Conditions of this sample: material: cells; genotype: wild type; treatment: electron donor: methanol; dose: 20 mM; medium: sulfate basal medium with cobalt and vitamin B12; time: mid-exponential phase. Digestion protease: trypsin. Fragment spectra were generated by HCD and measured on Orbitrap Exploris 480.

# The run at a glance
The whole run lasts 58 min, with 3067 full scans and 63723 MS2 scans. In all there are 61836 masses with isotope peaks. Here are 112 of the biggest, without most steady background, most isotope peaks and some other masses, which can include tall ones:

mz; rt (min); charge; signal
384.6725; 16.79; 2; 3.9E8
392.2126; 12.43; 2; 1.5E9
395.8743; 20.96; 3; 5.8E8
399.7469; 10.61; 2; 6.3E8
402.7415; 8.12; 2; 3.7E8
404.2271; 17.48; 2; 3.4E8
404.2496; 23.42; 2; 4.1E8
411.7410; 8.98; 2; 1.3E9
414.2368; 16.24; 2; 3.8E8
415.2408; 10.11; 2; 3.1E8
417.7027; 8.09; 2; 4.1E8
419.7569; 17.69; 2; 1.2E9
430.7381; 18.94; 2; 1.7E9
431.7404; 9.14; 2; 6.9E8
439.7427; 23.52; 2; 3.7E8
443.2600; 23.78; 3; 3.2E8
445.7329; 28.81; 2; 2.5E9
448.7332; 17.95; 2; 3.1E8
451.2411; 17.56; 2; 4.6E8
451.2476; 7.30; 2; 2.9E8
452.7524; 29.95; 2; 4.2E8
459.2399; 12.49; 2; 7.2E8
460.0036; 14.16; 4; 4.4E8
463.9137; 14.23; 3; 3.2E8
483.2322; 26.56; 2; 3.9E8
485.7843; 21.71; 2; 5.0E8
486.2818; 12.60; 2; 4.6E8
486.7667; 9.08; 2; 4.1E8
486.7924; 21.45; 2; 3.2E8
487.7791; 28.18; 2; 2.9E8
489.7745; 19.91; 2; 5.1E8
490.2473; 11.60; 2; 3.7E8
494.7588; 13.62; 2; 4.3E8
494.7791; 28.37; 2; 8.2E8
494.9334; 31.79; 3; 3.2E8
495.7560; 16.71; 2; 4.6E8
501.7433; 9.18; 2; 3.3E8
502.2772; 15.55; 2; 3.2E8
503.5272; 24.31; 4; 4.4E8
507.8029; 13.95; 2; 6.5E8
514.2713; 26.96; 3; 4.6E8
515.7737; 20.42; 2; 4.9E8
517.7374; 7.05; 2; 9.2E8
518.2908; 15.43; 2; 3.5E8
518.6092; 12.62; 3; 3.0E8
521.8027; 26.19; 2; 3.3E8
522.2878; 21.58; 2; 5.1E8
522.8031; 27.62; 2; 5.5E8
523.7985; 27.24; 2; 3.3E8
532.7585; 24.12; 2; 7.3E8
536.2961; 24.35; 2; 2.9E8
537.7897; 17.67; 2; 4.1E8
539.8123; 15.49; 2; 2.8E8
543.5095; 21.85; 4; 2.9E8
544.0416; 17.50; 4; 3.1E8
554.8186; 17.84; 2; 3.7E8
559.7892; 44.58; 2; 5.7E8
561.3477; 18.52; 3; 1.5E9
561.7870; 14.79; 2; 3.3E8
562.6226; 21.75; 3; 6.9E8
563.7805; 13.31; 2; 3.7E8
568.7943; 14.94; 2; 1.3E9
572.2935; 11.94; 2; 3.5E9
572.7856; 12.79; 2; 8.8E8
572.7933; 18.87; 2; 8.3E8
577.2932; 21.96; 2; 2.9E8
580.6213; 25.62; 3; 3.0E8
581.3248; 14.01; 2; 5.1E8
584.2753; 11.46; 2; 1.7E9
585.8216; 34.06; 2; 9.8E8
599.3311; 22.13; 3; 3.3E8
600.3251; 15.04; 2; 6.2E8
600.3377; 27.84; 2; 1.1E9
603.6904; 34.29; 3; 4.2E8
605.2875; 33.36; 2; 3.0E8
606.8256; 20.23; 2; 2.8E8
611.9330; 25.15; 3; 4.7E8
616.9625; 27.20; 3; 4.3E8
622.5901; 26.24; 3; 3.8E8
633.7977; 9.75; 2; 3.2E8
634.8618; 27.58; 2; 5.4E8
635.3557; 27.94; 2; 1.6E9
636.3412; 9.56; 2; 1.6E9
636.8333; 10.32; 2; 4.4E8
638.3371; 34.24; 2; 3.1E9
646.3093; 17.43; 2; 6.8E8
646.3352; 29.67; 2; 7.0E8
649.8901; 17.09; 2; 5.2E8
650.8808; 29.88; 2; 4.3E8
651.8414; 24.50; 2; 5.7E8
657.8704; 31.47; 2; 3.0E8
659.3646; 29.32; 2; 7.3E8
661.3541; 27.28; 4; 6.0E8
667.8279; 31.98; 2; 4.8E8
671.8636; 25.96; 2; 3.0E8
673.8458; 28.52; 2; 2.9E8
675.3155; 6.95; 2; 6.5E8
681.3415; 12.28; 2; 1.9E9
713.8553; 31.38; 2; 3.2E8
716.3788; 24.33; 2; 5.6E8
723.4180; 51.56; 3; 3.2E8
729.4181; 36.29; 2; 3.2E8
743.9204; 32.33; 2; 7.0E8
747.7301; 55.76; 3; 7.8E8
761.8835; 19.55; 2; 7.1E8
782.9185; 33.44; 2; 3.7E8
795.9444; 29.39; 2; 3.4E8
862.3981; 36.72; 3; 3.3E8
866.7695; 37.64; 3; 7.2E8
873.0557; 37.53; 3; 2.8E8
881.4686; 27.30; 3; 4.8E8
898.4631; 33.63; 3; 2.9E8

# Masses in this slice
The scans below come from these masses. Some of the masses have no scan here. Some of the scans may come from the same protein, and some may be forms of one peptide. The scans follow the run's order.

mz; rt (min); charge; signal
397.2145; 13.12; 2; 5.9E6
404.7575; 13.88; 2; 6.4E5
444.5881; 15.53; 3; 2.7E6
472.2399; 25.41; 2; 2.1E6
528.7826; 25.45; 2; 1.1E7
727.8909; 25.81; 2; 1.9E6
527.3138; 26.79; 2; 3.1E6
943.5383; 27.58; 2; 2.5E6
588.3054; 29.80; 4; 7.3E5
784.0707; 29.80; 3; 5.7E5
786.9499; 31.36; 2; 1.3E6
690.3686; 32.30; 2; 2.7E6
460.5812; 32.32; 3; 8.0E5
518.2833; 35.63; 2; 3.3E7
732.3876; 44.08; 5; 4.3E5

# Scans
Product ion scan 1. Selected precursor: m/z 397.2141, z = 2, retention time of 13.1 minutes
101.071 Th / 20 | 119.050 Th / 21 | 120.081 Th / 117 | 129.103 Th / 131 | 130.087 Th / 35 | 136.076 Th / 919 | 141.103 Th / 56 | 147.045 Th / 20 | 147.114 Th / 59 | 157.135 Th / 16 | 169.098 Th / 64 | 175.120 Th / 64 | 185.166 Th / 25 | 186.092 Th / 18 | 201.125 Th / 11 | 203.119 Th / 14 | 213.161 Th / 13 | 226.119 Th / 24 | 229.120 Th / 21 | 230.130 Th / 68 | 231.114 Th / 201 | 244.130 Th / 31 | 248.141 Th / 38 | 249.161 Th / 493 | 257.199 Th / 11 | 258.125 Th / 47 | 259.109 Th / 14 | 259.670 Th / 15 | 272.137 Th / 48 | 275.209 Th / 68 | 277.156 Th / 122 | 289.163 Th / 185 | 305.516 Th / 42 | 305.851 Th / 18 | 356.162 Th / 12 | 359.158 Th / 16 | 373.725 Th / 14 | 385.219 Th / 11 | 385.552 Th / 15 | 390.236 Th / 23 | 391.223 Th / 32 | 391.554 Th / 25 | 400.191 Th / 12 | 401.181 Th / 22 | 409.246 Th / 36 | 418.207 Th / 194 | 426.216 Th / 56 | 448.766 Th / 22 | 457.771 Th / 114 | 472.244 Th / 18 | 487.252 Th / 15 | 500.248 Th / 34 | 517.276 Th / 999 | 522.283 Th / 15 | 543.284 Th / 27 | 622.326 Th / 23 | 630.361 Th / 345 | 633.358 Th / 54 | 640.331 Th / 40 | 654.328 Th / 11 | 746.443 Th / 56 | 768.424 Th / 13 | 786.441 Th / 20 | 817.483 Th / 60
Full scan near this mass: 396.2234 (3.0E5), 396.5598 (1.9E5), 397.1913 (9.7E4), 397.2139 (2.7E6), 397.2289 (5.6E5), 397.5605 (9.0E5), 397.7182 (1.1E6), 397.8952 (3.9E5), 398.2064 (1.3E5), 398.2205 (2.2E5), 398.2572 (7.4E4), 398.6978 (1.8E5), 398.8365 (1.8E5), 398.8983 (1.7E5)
Fragment assignments: -
Sequence: unknown

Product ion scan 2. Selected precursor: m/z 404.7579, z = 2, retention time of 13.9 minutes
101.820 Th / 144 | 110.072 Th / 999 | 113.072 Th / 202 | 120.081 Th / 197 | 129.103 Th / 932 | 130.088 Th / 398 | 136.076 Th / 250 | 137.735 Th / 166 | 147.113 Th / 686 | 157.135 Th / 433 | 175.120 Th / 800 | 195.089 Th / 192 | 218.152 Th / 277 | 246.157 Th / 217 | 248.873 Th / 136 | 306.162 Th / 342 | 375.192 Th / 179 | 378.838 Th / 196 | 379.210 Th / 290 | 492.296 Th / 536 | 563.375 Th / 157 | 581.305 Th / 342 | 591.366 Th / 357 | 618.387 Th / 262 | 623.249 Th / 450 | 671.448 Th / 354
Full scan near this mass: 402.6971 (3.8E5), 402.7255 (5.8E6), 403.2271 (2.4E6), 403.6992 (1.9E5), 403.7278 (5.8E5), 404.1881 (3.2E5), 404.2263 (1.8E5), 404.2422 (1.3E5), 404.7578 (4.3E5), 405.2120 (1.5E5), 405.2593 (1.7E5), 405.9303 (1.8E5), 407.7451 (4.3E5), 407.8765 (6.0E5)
Fragment assignments:
110.072	imm. H
129.103	y1-H2O
147.113	y1
492.296	b5
130.088	y1-NH3
591.366	b6
671.448	y7
379.210	b4
218.152	y2
195.089	b2
Sequence: HGLALVAK
Match probability: 95%
Alternatives: none in contention
From: Type II toxin-antitoxin system RelE/ParE family toxin (C3Y92_19690, A0A4P6HT43, Solidesulfovibrio carbinolicus)

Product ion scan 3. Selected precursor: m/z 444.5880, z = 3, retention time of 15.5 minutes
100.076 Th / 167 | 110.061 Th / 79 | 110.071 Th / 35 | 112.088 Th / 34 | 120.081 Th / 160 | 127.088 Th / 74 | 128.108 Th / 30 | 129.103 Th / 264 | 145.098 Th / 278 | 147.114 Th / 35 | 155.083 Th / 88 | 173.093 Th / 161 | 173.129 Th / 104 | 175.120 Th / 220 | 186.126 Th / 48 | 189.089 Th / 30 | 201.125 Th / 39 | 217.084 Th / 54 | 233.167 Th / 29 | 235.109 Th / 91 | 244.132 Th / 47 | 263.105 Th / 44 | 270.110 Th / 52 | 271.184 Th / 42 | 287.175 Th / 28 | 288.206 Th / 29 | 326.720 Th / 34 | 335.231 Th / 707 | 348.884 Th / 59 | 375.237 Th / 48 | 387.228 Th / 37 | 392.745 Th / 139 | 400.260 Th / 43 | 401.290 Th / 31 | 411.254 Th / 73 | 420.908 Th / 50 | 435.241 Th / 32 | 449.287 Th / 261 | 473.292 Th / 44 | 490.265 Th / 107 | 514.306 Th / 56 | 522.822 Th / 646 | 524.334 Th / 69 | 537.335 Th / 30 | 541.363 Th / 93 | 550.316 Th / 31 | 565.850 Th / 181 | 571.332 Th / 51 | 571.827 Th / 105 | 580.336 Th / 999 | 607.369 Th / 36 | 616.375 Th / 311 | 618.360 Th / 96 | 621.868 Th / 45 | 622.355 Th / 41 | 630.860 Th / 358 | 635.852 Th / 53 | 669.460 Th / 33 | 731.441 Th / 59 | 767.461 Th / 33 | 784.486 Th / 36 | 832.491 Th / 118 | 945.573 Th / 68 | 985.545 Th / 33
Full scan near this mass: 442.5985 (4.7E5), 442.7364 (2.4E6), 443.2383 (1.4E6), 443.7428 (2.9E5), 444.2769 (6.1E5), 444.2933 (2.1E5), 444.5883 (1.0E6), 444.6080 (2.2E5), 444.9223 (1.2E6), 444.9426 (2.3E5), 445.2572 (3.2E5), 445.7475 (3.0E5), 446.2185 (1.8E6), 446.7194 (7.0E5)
Fragment assignments:
580.336	y9 2+
335.231	y5 2+
522.822	y8 2+
630.860	y10 2+
145.098	a2
449.287	y7 2+
175.120	y1
173.093	b2
120.081	imm. F
392.745	y6 2+
571.827	y9-NH3 2+
541.363	y4
235.109	internal DF-CO
155.083	b2-H2O
524.334	y4-NH3
348.884	y8 3+
514.306	y8-NH3 2+
217.084	internal TD
270.110	b3-H2O
571.332	y9-H2O 2+
420.908	y10 3+
244.132	internal DK
263.105	internal DF
271.184	y4 2+
387.228	y9 3+
784.486	y6
326.720	y5-NH3 2+
112.088	imm. R-NH3
669.460	y5
767.461	y6-NH3
189.089	internal TD-CO
Sequence: ATDFIDKPIRR
Match probability: 99%
Alternatives: none in contention
From: Histidine kinase (C3Y92_09280, A0A4P6HJL6, Solidesulfovibrio carbinolicus)
Likely interfering peptide: VTGKLTIKDVTR, 3+, precursor 444.28. Ions: b2 201.125, y3 375.237, y4 490.265, y5 618.360, y6 731.441, y7 832.491, y8 945.573

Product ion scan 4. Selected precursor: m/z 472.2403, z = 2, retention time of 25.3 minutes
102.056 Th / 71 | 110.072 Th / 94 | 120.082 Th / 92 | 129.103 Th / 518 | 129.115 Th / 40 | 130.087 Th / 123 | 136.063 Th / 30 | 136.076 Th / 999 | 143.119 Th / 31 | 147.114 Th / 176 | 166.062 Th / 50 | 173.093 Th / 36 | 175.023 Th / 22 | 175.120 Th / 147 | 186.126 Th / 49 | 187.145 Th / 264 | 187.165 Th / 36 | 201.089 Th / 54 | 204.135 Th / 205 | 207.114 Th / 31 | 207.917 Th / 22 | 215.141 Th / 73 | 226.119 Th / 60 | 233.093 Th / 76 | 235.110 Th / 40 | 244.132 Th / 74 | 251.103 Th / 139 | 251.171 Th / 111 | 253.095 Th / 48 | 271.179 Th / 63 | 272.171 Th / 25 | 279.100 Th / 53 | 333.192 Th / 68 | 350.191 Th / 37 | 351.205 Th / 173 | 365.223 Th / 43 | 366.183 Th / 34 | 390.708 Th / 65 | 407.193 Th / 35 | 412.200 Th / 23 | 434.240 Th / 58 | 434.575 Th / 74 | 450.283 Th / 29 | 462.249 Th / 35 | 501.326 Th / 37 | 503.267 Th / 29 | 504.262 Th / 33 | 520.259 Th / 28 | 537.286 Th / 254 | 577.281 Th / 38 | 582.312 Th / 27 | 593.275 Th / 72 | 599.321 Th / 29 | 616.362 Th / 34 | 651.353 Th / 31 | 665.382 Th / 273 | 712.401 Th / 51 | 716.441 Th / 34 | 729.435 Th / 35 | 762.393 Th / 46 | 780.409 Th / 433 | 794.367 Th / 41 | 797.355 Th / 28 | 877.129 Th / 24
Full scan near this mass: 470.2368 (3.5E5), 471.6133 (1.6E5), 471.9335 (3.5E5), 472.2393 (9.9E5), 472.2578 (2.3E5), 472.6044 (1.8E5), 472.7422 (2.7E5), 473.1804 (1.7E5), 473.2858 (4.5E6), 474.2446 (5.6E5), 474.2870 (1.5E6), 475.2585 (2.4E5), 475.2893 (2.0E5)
Fragment assignments:
136.076	imm. Y
129.103	y1-H2O
780.409	y6
665.382	y5
537.286	y4
204.135	y2
147.114	y1
351.205	y3
251.103	a2
130.087	y1-NH3
120.082	imm. F
244.132	internal DK
593.275	b4
333.192	y5 2+
390.708	y6 2+
279.100	b2
186.126	y2-H2O
762.393	y6-H2O
577.281	internal DKWF
407.193	b3
462.249	internal KWF
797.355	b6
520.259	y4-NH3
Sequence: YDKWFGK
Match probability: 99%
Alternatives: none in contention
From: Amino acid ABC transporter substrate-binding protein (C3Y92_19265, A0A4P6HPM8, Solidesulfovibrio carbinolicus)

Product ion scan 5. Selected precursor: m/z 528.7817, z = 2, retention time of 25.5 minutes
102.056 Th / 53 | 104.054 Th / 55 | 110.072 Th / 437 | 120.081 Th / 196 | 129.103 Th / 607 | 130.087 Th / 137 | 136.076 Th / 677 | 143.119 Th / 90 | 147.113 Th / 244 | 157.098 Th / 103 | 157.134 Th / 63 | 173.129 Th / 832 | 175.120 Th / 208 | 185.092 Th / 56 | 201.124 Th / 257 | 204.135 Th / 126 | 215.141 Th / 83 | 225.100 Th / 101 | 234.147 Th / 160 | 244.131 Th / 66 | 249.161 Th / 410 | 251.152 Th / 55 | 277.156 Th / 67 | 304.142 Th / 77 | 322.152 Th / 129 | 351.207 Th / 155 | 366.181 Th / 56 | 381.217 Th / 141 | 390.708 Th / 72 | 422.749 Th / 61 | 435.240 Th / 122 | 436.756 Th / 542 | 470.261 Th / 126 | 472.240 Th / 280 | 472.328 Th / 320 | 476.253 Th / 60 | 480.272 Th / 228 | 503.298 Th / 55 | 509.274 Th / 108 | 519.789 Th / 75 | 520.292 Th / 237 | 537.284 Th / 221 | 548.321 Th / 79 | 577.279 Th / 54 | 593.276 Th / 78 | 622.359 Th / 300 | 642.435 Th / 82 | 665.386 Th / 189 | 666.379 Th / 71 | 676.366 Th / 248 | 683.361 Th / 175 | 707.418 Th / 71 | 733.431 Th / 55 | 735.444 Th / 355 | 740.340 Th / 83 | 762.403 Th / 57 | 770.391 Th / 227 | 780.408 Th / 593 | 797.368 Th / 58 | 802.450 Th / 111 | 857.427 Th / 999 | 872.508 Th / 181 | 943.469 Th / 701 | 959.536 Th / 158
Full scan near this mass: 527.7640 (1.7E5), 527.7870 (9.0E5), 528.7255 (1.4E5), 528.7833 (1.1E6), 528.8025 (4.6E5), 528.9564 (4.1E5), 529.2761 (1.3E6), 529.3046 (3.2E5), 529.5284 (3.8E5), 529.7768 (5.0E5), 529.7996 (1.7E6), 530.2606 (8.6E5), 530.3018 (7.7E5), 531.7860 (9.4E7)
Relative to scan 4, the neutral mass is about 113.08 Da heavier. The peaks in common include scan 4's y1, y2, y3, y4, y5, y6 and y6 2+.
Fragment assignments:
943.469	y7
136.076	imm. Y
129.103	y1-H2O
780.408	y6
249.161	a2
472.240	y7 2+
147.113	y1
537.284	y4
120.081	imm. F
665.386	y5
351.207	y3
130.087	y1-NH3
204.135	y2
593.276	internal YDKW
390.708	y6 2+
277.156	b2
762.403	y6-H2O
577.279	internal DKWF
Sequence: IYDKWFGK
Match probability: 99%
Alternatives: none in contention
From: Amino acid ABC transporter substrate-binding protein (C3Y92_19265, A0A4P6HPM8, Solidesulfovibrio carbinolicus)

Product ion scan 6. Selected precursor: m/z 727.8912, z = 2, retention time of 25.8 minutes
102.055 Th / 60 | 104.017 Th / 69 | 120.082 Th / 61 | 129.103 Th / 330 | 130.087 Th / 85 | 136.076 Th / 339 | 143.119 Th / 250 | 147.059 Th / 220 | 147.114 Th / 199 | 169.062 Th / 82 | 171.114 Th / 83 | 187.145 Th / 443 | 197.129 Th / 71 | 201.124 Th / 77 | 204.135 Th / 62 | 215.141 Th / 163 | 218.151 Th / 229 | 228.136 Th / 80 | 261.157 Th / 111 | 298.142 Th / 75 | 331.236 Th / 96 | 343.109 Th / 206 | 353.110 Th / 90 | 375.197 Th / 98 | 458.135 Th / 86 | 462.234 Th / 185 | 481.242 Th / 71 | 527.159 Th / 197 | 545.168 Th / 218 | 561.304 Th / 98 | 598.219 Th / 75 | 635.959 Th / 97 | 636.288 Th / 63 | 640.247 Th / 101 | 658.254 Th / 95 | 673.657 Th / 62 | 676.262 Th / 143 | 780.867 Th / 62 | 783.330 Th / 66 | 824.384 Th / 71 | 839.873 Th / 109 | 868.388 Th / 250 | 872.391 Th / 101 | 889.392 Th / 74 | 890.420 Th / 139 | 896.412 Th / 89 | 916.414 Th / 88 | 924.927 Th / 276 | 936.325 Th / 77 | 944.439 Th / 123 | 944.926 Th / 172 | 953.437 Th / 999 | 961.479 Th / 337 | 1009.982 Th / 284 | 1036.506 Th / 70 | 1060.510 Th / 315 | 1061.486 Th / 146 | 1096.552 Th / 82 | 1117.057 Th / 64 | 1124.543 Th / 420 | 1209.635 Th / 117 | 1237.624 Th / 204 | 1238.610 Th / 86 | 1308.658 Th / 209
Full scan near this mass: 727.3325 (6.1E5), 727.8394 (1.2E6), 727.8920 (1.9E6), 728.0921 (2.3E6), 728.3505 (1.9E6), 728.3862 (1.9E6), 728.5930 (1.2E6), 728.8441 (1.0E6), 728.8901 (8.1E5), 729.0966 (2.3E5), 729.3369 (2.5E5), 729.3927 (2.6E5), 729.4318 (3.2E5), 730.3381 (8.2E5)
Fragment assignments:
1124.543	b10
136.076	imm. Y
961.479	b9
129.103	y1-H2O
218.151	y2
1308.658	b12
1237.624	b11
147.114	y1
1209.635	a11
331.236	y3
130.087	y1-NH3
1096.552	a10
201.124	y2-NH3
481.242	b9 2+
120.082	imm. F
102.055	imm. E
Sequence: FTDRGEALAYLAK
Match probability: 90%
Alternatives: none in contention
From: Histidine kinase (C3Y92_09280, A0A4P6HJL6, Solidesulfovibrio carbinolicus)

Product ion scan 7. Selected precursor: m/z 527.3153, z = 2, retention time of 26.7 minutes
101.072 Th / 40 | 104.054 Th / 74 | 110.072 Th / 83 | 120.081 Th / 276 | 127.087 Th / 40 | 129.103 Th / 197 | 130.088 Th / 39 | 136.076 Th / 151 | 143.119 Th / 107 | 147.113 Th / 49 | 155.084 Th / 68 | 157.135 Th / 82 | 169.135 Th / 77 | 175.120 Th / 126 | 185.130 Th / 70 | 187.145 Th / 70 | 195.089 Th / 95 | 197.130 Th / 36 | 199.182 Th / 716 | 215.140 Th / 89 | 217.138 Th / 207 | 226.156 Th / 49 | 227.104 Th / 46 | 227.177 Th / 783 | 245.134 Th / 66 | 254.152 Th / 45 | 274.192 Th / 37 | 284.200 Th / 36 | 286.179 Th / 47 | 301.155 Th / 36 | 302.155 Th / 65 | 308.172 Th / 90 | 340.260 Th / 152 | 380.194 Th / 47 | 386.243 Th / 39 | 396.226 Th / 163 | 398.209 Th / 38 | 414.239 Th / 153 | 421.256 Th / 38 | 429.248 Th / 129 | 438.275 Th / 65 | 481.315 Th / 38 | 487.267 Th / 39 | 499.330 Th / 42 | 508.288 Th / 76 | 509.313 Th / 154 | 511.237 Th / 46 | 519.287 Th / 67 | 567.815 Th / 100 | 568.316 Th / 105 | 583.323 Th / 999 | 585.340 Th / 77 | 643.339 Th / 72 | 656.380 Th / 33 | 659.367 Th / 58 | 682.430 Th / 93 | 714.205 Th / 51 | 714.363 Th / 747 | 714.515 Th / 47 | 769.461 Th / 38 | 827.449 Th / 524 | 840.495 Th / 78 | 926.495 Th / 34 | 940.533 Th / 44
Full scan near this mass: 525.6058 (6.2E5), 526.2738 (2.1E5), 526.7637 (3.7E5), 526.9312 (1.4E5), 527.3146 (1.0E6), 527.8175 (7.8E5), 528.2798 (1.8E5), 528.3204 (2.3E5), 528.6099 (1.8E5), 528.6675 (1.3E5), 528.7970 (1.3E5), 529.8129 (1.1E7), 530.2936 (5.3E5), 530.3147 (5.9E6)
Fragment assignments:
583.323	y7
227.177	b2
714.363	y8
199.182	a2
827.449	y9
217.138	internal IM-CO
129.103	y1-H2O
340.260	b3
429.248	y5
104.054	imm. M
155.084	internal GP
245.134	internal IM
302.155	internal IMG
147.113	y1
380.194	internal PPGAG
940.533	y10
127.087	internal GP-CO
130.088	y1-NH3
Sequence: LLIMGPPGAGK
Match probability: 99%
Alternatives: none in contention
From: Adenylate kinase (adk, A0A1M6DJV5, Desulfofundulus thermosubterraneus)

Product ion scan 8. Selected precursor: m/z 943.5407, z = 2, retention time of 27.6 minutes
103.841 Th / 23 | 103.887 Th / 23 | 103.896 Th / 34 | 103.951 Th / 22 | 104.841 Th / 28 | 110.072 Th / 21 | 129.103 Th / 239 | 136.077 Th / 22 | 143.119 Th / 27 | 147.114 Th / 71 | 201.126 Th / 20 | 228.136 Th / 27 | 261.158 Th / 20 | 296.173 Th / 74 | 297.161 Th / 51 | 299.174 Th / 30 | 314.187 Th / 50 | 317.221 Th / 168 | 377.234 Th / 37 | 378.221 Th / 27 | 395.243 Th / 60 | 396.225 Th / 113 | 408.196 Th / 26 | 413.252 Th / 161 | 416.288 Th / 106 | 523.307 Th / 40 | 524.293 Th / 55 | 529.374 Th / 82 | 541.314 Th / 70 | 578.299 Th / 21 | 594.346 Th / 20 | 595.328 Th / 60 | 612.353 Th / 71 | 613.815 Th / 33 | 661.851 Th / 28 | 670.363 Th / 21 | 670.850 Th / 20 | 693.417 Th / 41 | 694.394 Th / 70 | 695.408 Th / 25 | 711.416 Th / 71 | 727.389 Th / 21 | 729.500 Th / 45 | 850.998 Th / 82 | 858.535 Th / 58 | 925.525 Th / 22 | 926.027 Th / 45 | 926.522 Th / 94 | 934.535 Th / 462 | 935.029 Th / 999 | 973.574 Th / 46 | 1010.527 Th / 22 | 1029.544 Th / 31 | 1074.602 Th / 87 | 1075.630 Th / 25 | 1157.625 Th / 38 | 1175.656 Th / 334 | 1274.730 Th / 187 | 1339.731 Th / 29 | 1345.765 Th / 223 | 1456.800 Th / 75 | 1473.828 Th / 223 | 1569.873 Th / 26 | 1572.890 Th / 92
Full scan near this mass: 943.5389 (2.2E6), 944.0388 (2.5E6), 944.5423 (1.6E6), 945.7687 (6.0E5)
Fragment assignments:
935.029	precursor-NH3 2+
934.535	precursor-H2O 2+
1175.656	y11
129.103	y1-H2O
1345.765	y13
1473.828	y14
1274.730	y12
317.221	y3
413.252	b4
396.225	b4-NH3
416.288	y4
1572.890	y15
1074.602	y10
850.998	y16 2+
529.374	y5
1456.800	y14-NH3
296.173	b3-H2O
612.353	b6
147.114	y1
711.416	b7
541.314	b5
694.394	b7-NH3
395.243	b4-H2O
595.328	b6-NH3
858.535	y8
524.293	b5-NH3
297.161	b3-NH3
314.187	b3
973.574	y9
729.500	y7
693.417	b7-H2O
523.307	b5-H2O
613.815	b12-H2O 2+
299.174	internal VQA
228.136	internal VQ
1569.873	b15
1010.527	b10-H2O
727.389	b14-NH3 2+
594.346	b6-H2O
201.126	internal VT
670.850	b13-NH3 2+
Sequence: QGKVQAVTTDESILVGIK
Match probability: 99%
Alternatives: none in contention
From: Amino acid ABC transporter substrate-binding protein (C3Y92_19265, A0A4P6HPM8, Solidesulfovibrio carbinolicus)

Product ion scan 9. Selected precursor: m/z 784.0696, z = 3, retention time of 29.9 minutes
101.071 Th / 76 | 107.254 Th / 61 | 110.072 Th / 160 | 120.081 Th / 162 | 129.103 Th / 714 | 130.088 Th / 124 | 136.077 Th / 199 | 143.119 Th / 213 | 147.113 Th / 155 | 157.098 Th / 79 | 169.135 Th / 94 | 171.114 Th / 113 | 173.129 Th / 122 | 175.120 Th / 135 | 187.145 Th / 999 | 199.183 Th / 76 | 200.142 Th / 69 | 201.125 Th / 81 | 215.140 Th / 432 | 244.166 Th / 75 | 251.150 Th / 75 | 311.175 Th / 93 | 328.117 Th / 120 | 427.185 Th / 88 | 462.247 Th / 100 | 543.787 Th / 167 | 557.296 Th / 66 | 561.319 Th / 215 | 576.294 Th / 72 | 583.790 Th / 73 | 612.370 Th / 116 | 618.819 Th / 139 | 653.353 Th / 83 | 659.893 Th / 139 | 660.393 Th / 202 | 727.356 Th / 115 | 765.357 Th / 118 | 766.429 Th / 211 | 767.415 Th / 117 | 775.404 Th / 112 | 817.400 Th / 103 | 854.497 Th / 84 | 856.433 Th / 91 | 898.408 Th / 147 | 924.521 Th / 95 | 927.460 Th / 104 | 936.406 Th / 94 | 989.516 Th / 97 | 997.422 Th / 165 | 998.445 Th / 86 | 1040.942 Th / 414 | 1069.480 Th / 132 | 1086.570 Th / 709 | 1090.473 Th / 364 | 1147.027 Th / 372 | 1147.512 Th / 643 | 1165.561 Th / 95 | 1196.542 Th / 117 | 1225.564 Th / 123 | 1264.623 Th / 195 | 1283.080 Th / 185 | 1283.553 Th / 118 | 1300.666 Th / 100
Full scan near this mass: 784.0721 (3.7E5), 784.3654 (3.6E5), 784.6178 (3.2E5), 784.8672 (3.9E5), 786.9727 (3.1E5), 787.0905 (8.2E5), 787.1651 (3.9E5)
Fragment assignments:
1086.570	y10
561.319	y5
660.393	y6
136.077	imm. Y
1264.623	b11
543.787	y10 2+
175.120	y1
328.117	internal PDD
462.247	y4
989.516	y9
1165.561	b10
311.175	b3-H2O
427.185	internal VPDD
200.142	b2
Sequence: AKEYMDKGELVPDDVVVGMVR
Match probability: 90%
Alternatives: none in contention
From: Adenylate kinase (adk, A0A1M6DJV5, Desulfofundulus thermosubterraneus)

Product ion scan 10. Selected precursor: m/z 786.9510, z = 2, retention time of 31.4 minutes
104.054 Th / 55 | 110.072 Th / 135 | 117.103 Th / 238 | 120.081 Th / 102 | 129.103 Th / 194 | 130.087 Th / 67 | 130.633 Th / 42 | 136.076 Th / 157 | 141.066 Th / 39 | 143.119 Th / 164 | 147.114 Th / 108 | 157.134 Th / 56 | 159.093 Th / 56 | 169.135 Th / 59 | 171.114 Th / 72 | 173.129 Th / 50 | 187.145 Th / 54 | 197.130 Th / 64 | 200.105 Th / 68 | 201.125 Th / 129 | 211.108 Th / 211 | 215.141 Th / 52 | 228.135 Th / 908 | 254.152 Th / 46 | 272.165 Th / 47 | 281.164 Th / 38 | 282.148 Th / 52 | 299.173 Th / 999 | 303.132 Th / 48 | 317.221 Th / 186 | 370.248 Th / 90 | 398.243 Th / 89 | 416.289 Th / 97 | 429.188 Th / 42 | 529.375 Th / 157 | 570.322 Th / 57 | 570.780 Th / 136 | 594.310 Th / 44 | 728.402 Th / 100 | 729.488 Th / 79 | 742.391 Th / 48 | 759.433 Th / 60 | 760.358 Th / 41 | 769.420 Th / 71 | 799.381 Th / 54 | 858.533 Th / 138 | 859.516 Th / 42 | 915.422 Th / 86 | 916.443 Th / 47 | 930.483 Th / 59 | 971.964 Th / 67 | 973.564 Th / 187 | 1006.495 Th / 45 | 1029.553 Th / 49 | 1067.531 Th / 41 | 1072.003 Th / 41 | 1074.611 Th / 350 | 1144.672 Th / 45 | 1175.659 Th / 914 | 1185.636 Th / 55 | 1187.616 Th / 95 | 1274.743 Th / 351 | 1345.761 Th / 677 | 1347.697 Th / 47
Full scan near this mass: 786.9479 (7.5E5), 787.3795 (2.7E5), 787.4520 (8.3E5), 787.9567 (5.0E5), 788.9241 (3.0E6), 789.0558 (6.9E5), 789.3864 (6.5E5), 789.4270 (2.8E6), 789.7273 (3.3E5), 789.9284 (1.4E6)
Compared with scan 8, the neutral mass is about 313.18 Da lighter. Recurring here: that scan's y4, y5, y7, y8, y9, y10, y11 and y13. Moved by the same mass: scan 8's b5 to 228.135 (b2 here), b6 to 299.173 (b3 here), b7 to 398.243 (b4 here).
Fragment assignments:
299.173	b3
1175.659	y11
228.135	b2
1345.761	y13
1074.611	y10
211.108	b2-NH3
129.103	y1-H2O
973.564	y9
317.221	y3
143.119	internal AV-CO
529.375	y5
858.533	y8
201.125	internal VT
147.114	y1
416.289	y4
370.248	a4
398.243	b4
729.488	y7
171.114	internal AV
200.105	internal QA
130.087	y1-NH3
282.148	b3-NH3
173.129	internal VT-CO
281.164	b3-H2O
Sequence: VQAVTTDESILVGIK
Match probability: 99%
Alternatives: none in contention
From: Amino acid ABC transporter substrate-binding protein (C3Y92_19265, A0A4P6HPM8, Solidesulfovibrio carbinolicus)

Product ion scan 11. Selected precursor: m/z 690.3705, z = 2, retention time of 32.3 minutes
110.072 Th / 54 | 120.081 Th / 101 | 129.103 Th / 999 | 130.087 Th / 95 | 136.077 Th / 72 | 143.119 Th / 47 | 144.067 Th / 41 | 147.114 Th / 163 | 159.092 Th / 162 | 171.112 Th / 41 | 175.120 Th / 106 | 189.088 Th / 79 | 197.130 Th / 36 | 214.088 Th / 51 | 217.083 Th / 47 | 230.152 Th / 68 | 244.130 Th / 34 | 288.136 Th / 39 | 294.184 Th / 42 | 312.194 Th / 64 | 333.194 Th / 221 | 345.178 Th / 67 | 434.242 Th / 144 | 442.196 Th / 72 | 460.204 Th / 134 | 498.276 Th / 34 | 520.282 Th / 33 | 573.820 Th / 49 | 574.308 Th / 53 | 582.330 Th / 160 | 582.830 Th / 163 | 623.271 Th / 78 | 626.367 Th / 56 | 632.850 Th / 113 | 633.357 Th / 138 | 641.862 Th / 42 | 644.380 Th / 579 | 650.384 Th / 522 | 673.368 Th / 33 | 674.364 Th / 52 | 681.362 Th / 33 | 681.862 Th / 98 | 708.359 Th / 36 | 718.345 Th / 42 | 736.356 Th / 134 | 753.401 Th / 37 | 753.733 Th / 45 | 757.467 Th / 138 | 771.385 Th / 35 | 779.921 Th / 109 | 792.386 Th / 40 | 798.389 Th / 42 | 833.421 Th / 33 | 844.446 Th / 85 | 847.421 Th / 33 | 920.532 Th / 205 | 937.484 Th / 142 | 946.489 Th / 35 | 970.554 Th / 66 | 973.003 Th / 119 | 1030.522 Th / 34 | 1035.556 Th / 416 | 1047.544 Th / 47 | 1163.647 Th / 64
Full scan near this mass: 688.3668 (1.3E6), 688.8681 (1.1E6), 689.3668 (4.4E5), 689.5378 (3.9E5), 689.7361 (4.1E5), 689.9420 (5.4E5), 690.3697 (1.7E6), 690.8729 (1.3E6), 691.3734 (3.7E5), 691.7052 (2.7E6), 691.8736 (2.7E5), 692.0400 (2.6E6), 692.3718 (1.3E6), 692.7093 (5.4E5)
Fragment assignments:
129.103	y1-H2O
644.380	y5
1035.556	y8
333.194	y2
920.532	y7
147.114	y1
582.830	y9 2+ iso1
159.092	imm. W
582.330	y9 2+
434.242	y3
757.467	y6
633.357	y10 2+ iso1
736.356	b6
460.204	b4
632.850	y10 2+
681.862	precursor-NH3 2+
130.087	y1-NH3
189.088	a2
623.271	b5
442.196	b4-H2O
136.077	imm. Y
230.152	internal TK
345.178	b3
312.194	internal PLT
1163.647	y9
626.367	y5-H2O
573.820	y9-NH3 2+
217.083	b2
1047.544	b9
718.345	b6-H2O
294.184	internal PLT-H2O
288.136	internal TW
708.359	a6
946.489	b8
498.276	internal PLTW
1030.522	b9-NH3
244.130	internal KD
520.282	internal KDYL
681.362	precursor-H2O 2+
Sequence: DTKDYLPLTWK
Match probability: 99%
Alternatives: none in contention
From: Amino acid ABC transporter substrate-binding protein (C3Y92_19265, A0A4P6HPM8, Solidesulfovibrio carbinolicus)

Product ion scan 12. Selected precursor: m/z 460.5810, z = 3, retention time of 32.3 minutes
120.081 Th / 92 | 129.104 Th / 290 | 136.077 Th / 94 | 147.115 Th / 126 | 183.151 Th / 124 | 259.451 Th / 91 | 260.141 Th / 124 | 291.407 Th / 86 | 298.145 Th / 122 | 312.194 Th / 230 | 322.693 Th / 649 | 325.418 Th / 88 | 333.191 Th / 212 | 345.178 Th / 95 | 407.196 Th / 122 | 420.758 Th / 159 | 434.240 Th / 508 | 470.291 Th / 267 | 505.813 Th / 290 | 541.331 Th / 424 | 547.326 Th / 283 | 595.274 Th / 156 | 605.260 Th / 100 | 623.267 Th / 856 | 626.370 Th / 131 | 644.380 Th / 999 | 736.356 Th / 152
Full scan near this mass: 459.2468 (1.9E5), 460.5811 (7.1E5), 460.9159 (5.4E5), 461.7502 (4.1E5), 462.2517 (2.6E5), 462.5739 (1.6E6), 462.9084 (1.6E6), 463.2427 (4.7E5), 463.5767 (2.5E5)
Same neutral mass as scan 11, in a different charge state and at about the same time. Recurring here: that scan's b3, b5, b6, y1, y2, y3 and y5.
Fragment assignments:
644.380	y5
623.267	b5
322.693	y5 2+
434.240	y3
129.104	y1-H2O
547.326	y4
312.194	internal PLT
333.191	y2
595.274	a5
736.356	b6
626.370	y5-H2O
147.115	y1
407.196	internal KDY
605.260	b5-H2O
345.178	b3
136.077	imm. Y
Sequence: DTKDYLPLTWK
Match probability: 99%
Alternatives: none in contention
From: Amino acid ABC transporter substrate-binding protein (C3Y92_19265, A0A4P6HPM8, Solidesulfovibrio carbinolicus)

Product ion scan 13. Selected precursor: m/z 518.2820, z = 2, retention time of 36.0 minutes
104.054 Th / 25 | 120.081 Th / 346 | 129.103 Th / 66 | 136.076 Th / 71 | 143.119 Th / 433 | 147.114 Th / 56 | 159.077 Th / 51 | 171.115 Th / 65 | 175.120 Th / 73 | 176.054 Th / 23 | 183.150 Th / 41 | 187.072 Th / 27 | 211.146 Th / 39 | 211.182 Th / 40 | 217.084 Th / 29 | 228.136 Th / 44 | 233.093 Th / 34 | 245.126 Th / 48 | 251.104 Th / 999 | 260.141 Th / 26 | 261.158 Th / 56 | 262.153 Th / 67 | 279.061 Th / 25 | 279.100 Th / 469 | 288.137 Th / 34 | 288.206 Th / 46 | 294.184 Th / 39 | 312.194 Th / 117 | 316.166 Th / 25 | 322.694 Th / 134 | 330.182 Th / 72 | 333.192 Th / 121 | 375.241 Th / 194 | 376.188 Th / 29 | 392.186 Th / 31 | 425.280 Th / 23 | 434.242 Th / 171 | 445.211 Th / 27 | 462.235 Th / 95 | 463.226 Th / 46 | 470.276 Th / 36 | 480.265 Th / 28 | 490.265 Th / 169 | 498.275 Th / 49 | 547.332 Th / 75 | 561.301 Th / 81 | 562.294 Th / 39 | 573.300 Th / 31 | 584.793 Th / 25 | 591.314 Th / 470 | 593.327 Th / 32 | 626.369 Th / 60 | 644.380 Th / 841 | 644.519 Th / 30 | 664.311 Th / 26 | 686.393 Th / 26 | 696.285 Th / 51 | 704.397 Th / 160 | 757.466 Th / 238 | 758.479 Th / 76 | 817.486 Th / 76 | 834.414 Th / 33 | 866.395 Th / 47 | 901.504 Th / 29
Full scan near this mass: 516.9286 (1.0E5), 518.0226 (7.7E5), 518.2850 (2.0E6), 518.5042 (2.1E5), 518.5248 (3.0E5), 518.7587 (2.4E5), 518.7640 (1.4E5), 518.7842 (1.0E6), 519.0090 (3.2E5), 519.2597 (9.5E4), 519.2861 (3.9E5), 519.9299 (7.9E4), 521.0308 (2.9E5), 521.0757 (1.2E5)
Against scan 12, the neutral mass is about 344.17 Da lighter. The peaks in common include that scan's y1, y2, y3, y4, y5 and y5 2+. Moved by the same mass: scan 12's b5 to 279.100 (b2 here), b6 to 392.186 (b3 here).
Fragment assignments:
251.104	a2
644.380	y5
279.100	b2
757.466	y6
434.242	y3
322.694	y5 2+
333.192	y2
312.194	internal PLT
547.332	y4
136.076	imm. Y
129.103	y1-H2O
626.369	y5-H2O
147.114	y1
498.275	internal PLTW
183.150	internal LP-CO
211.146	internal LP
294.184	internal PLT-H2O
288.137	internal TW
392.186	b3
260.141	internal TW-CO
316.166	y2-NH3
425.280	internal LPLT
Sequence: DYLPLTWK
Match probability: 99%
Alternatives: none in contention
From: Amino acid ABC transporter substrate-binding protein (C3Y92_19265, A0A4P6HPM8, Solidesulfovibrio carbinolicus)

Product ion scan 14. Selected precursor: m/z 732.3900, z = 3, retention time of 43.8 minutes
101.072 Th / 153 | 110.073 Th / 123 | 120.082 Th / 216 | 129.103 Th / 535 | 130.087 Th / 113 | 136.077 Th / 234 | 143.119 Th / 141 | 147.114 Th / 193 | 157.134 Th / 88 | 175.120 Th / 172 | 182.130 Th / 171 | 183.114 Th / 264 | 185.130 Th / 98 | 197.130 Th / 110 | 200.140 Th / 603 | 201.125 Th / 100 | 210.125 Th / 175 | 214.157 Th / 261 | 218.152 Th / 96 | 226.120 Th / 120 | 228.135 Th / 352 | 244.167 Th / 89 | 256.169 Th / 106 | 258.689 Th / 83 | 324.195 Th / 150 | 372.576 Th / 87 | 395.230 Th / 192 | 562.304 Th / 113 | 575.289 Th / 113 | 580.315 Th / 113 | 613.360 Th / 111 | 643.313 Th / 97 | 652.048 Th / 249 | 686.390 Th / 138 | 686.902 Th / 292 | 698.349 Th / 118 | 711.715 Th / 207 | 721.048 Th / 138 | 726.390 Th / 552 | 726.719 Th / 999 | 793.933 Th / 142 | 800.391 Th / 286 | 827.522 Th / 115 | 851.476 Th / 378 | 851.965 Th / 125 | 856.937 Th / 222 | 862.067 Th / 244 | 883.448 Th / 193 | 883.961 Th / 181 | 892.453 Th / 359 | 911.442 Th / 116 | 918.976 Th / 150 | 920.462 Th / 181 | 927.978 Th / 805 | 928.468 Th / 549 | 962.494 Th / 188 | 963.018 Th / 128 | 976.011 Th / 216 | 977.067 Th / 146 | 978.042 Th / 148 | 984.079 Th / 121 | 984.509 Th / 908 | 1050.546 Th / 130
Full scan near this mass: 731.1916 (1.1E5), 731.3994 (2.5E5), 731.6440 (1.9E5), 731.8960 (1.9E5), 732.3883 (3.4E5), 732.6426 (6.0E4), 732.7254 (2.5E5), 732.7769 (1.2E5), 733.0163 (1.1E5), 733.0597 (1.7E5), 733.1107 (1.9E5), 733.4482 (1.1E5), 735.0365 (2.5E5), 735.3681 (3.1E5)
Fragment assignments: -
Sequence: no reliable match

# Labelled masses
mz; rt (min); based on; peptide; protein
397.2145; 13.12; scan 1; unknown; -
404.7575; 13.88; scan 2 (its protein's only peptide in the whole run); HGLALVAK; Type II toxin-antitoxin system RelE/ParE family toxin (A0A4P6HT43) (rests on one peptide)
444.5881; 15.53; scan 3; ATDFIDKPIRR; Histidine kinase (A0A4P6HJL6)
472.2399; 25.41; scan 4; YDKWFGK; Amino acid ABC transporter substrate-binding protein (A0A4P6HPM8)
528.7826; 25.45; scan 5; IYDKWFGK; Amino acid ABC transporter substrate-binding protein (A0A4P6HPM8)
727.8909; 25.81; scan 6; FTDRGEALAYLAK; Histidine kinase (A0A4P6HJL6)
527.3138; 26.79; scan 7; LLIMGPPGAGK; adk
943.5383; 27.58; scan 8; QGKVQAVTTDESILVGIK; Amino acid ABC transporter substrate-binding protein (A0A4P6HPM8)
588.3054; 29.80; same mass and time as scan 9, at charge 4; AKEYMDKGELVPDDVVVGMVR; adk
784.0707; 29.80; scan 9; AKEYMDKGELVPDDVVVGMVR; adk
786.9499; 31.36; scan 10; VQAVTTDESILVGIK; Amino acid ABC transporter substrate-binding protein (A0A4P6HPM8)
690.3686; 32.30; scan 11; DTKDYLPLTWK; Amino acid ABC transporter substrate-binding protein (A0A4P6HPM8)
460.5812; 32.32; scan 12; DTKDYLPLTWK; Amino acid ABC transporter substrate-binding protein (A0A4P6HPM8)
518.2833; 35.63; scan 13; DYLPLTWK; Amino acid ABC transporter substrate-binding protein (A0A4P6HPM8)
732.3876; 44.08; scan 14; unknown; -

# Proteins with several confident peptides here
- Scans 3 and 6: 2 peptides of Histidine kinase (C3Y92_09280, A0A4P6HJL6, Solidesulfovibrio carbinolicus). These scans cover residues 96-106 and 227-239 of its 242 residues.
- Scans 4, 5, 8, 10, 11, 12 and 13: 6 peptides of Amino acid ABC transporter substrate-binding protein (C3Y92_19265, A0A4P6HPM8, Solidesulfovibrio carbinolicus). These scans cover residues 180-197 and 249-267 of its 272 residues.
- Scans 7 and 9: 2 peptides of Adenylate kinase (adk, A0A1M6DJV5, Desulfofundulus thermosubterraneus). These scans cover residues 3-13 and 49-69 of its 213 residues.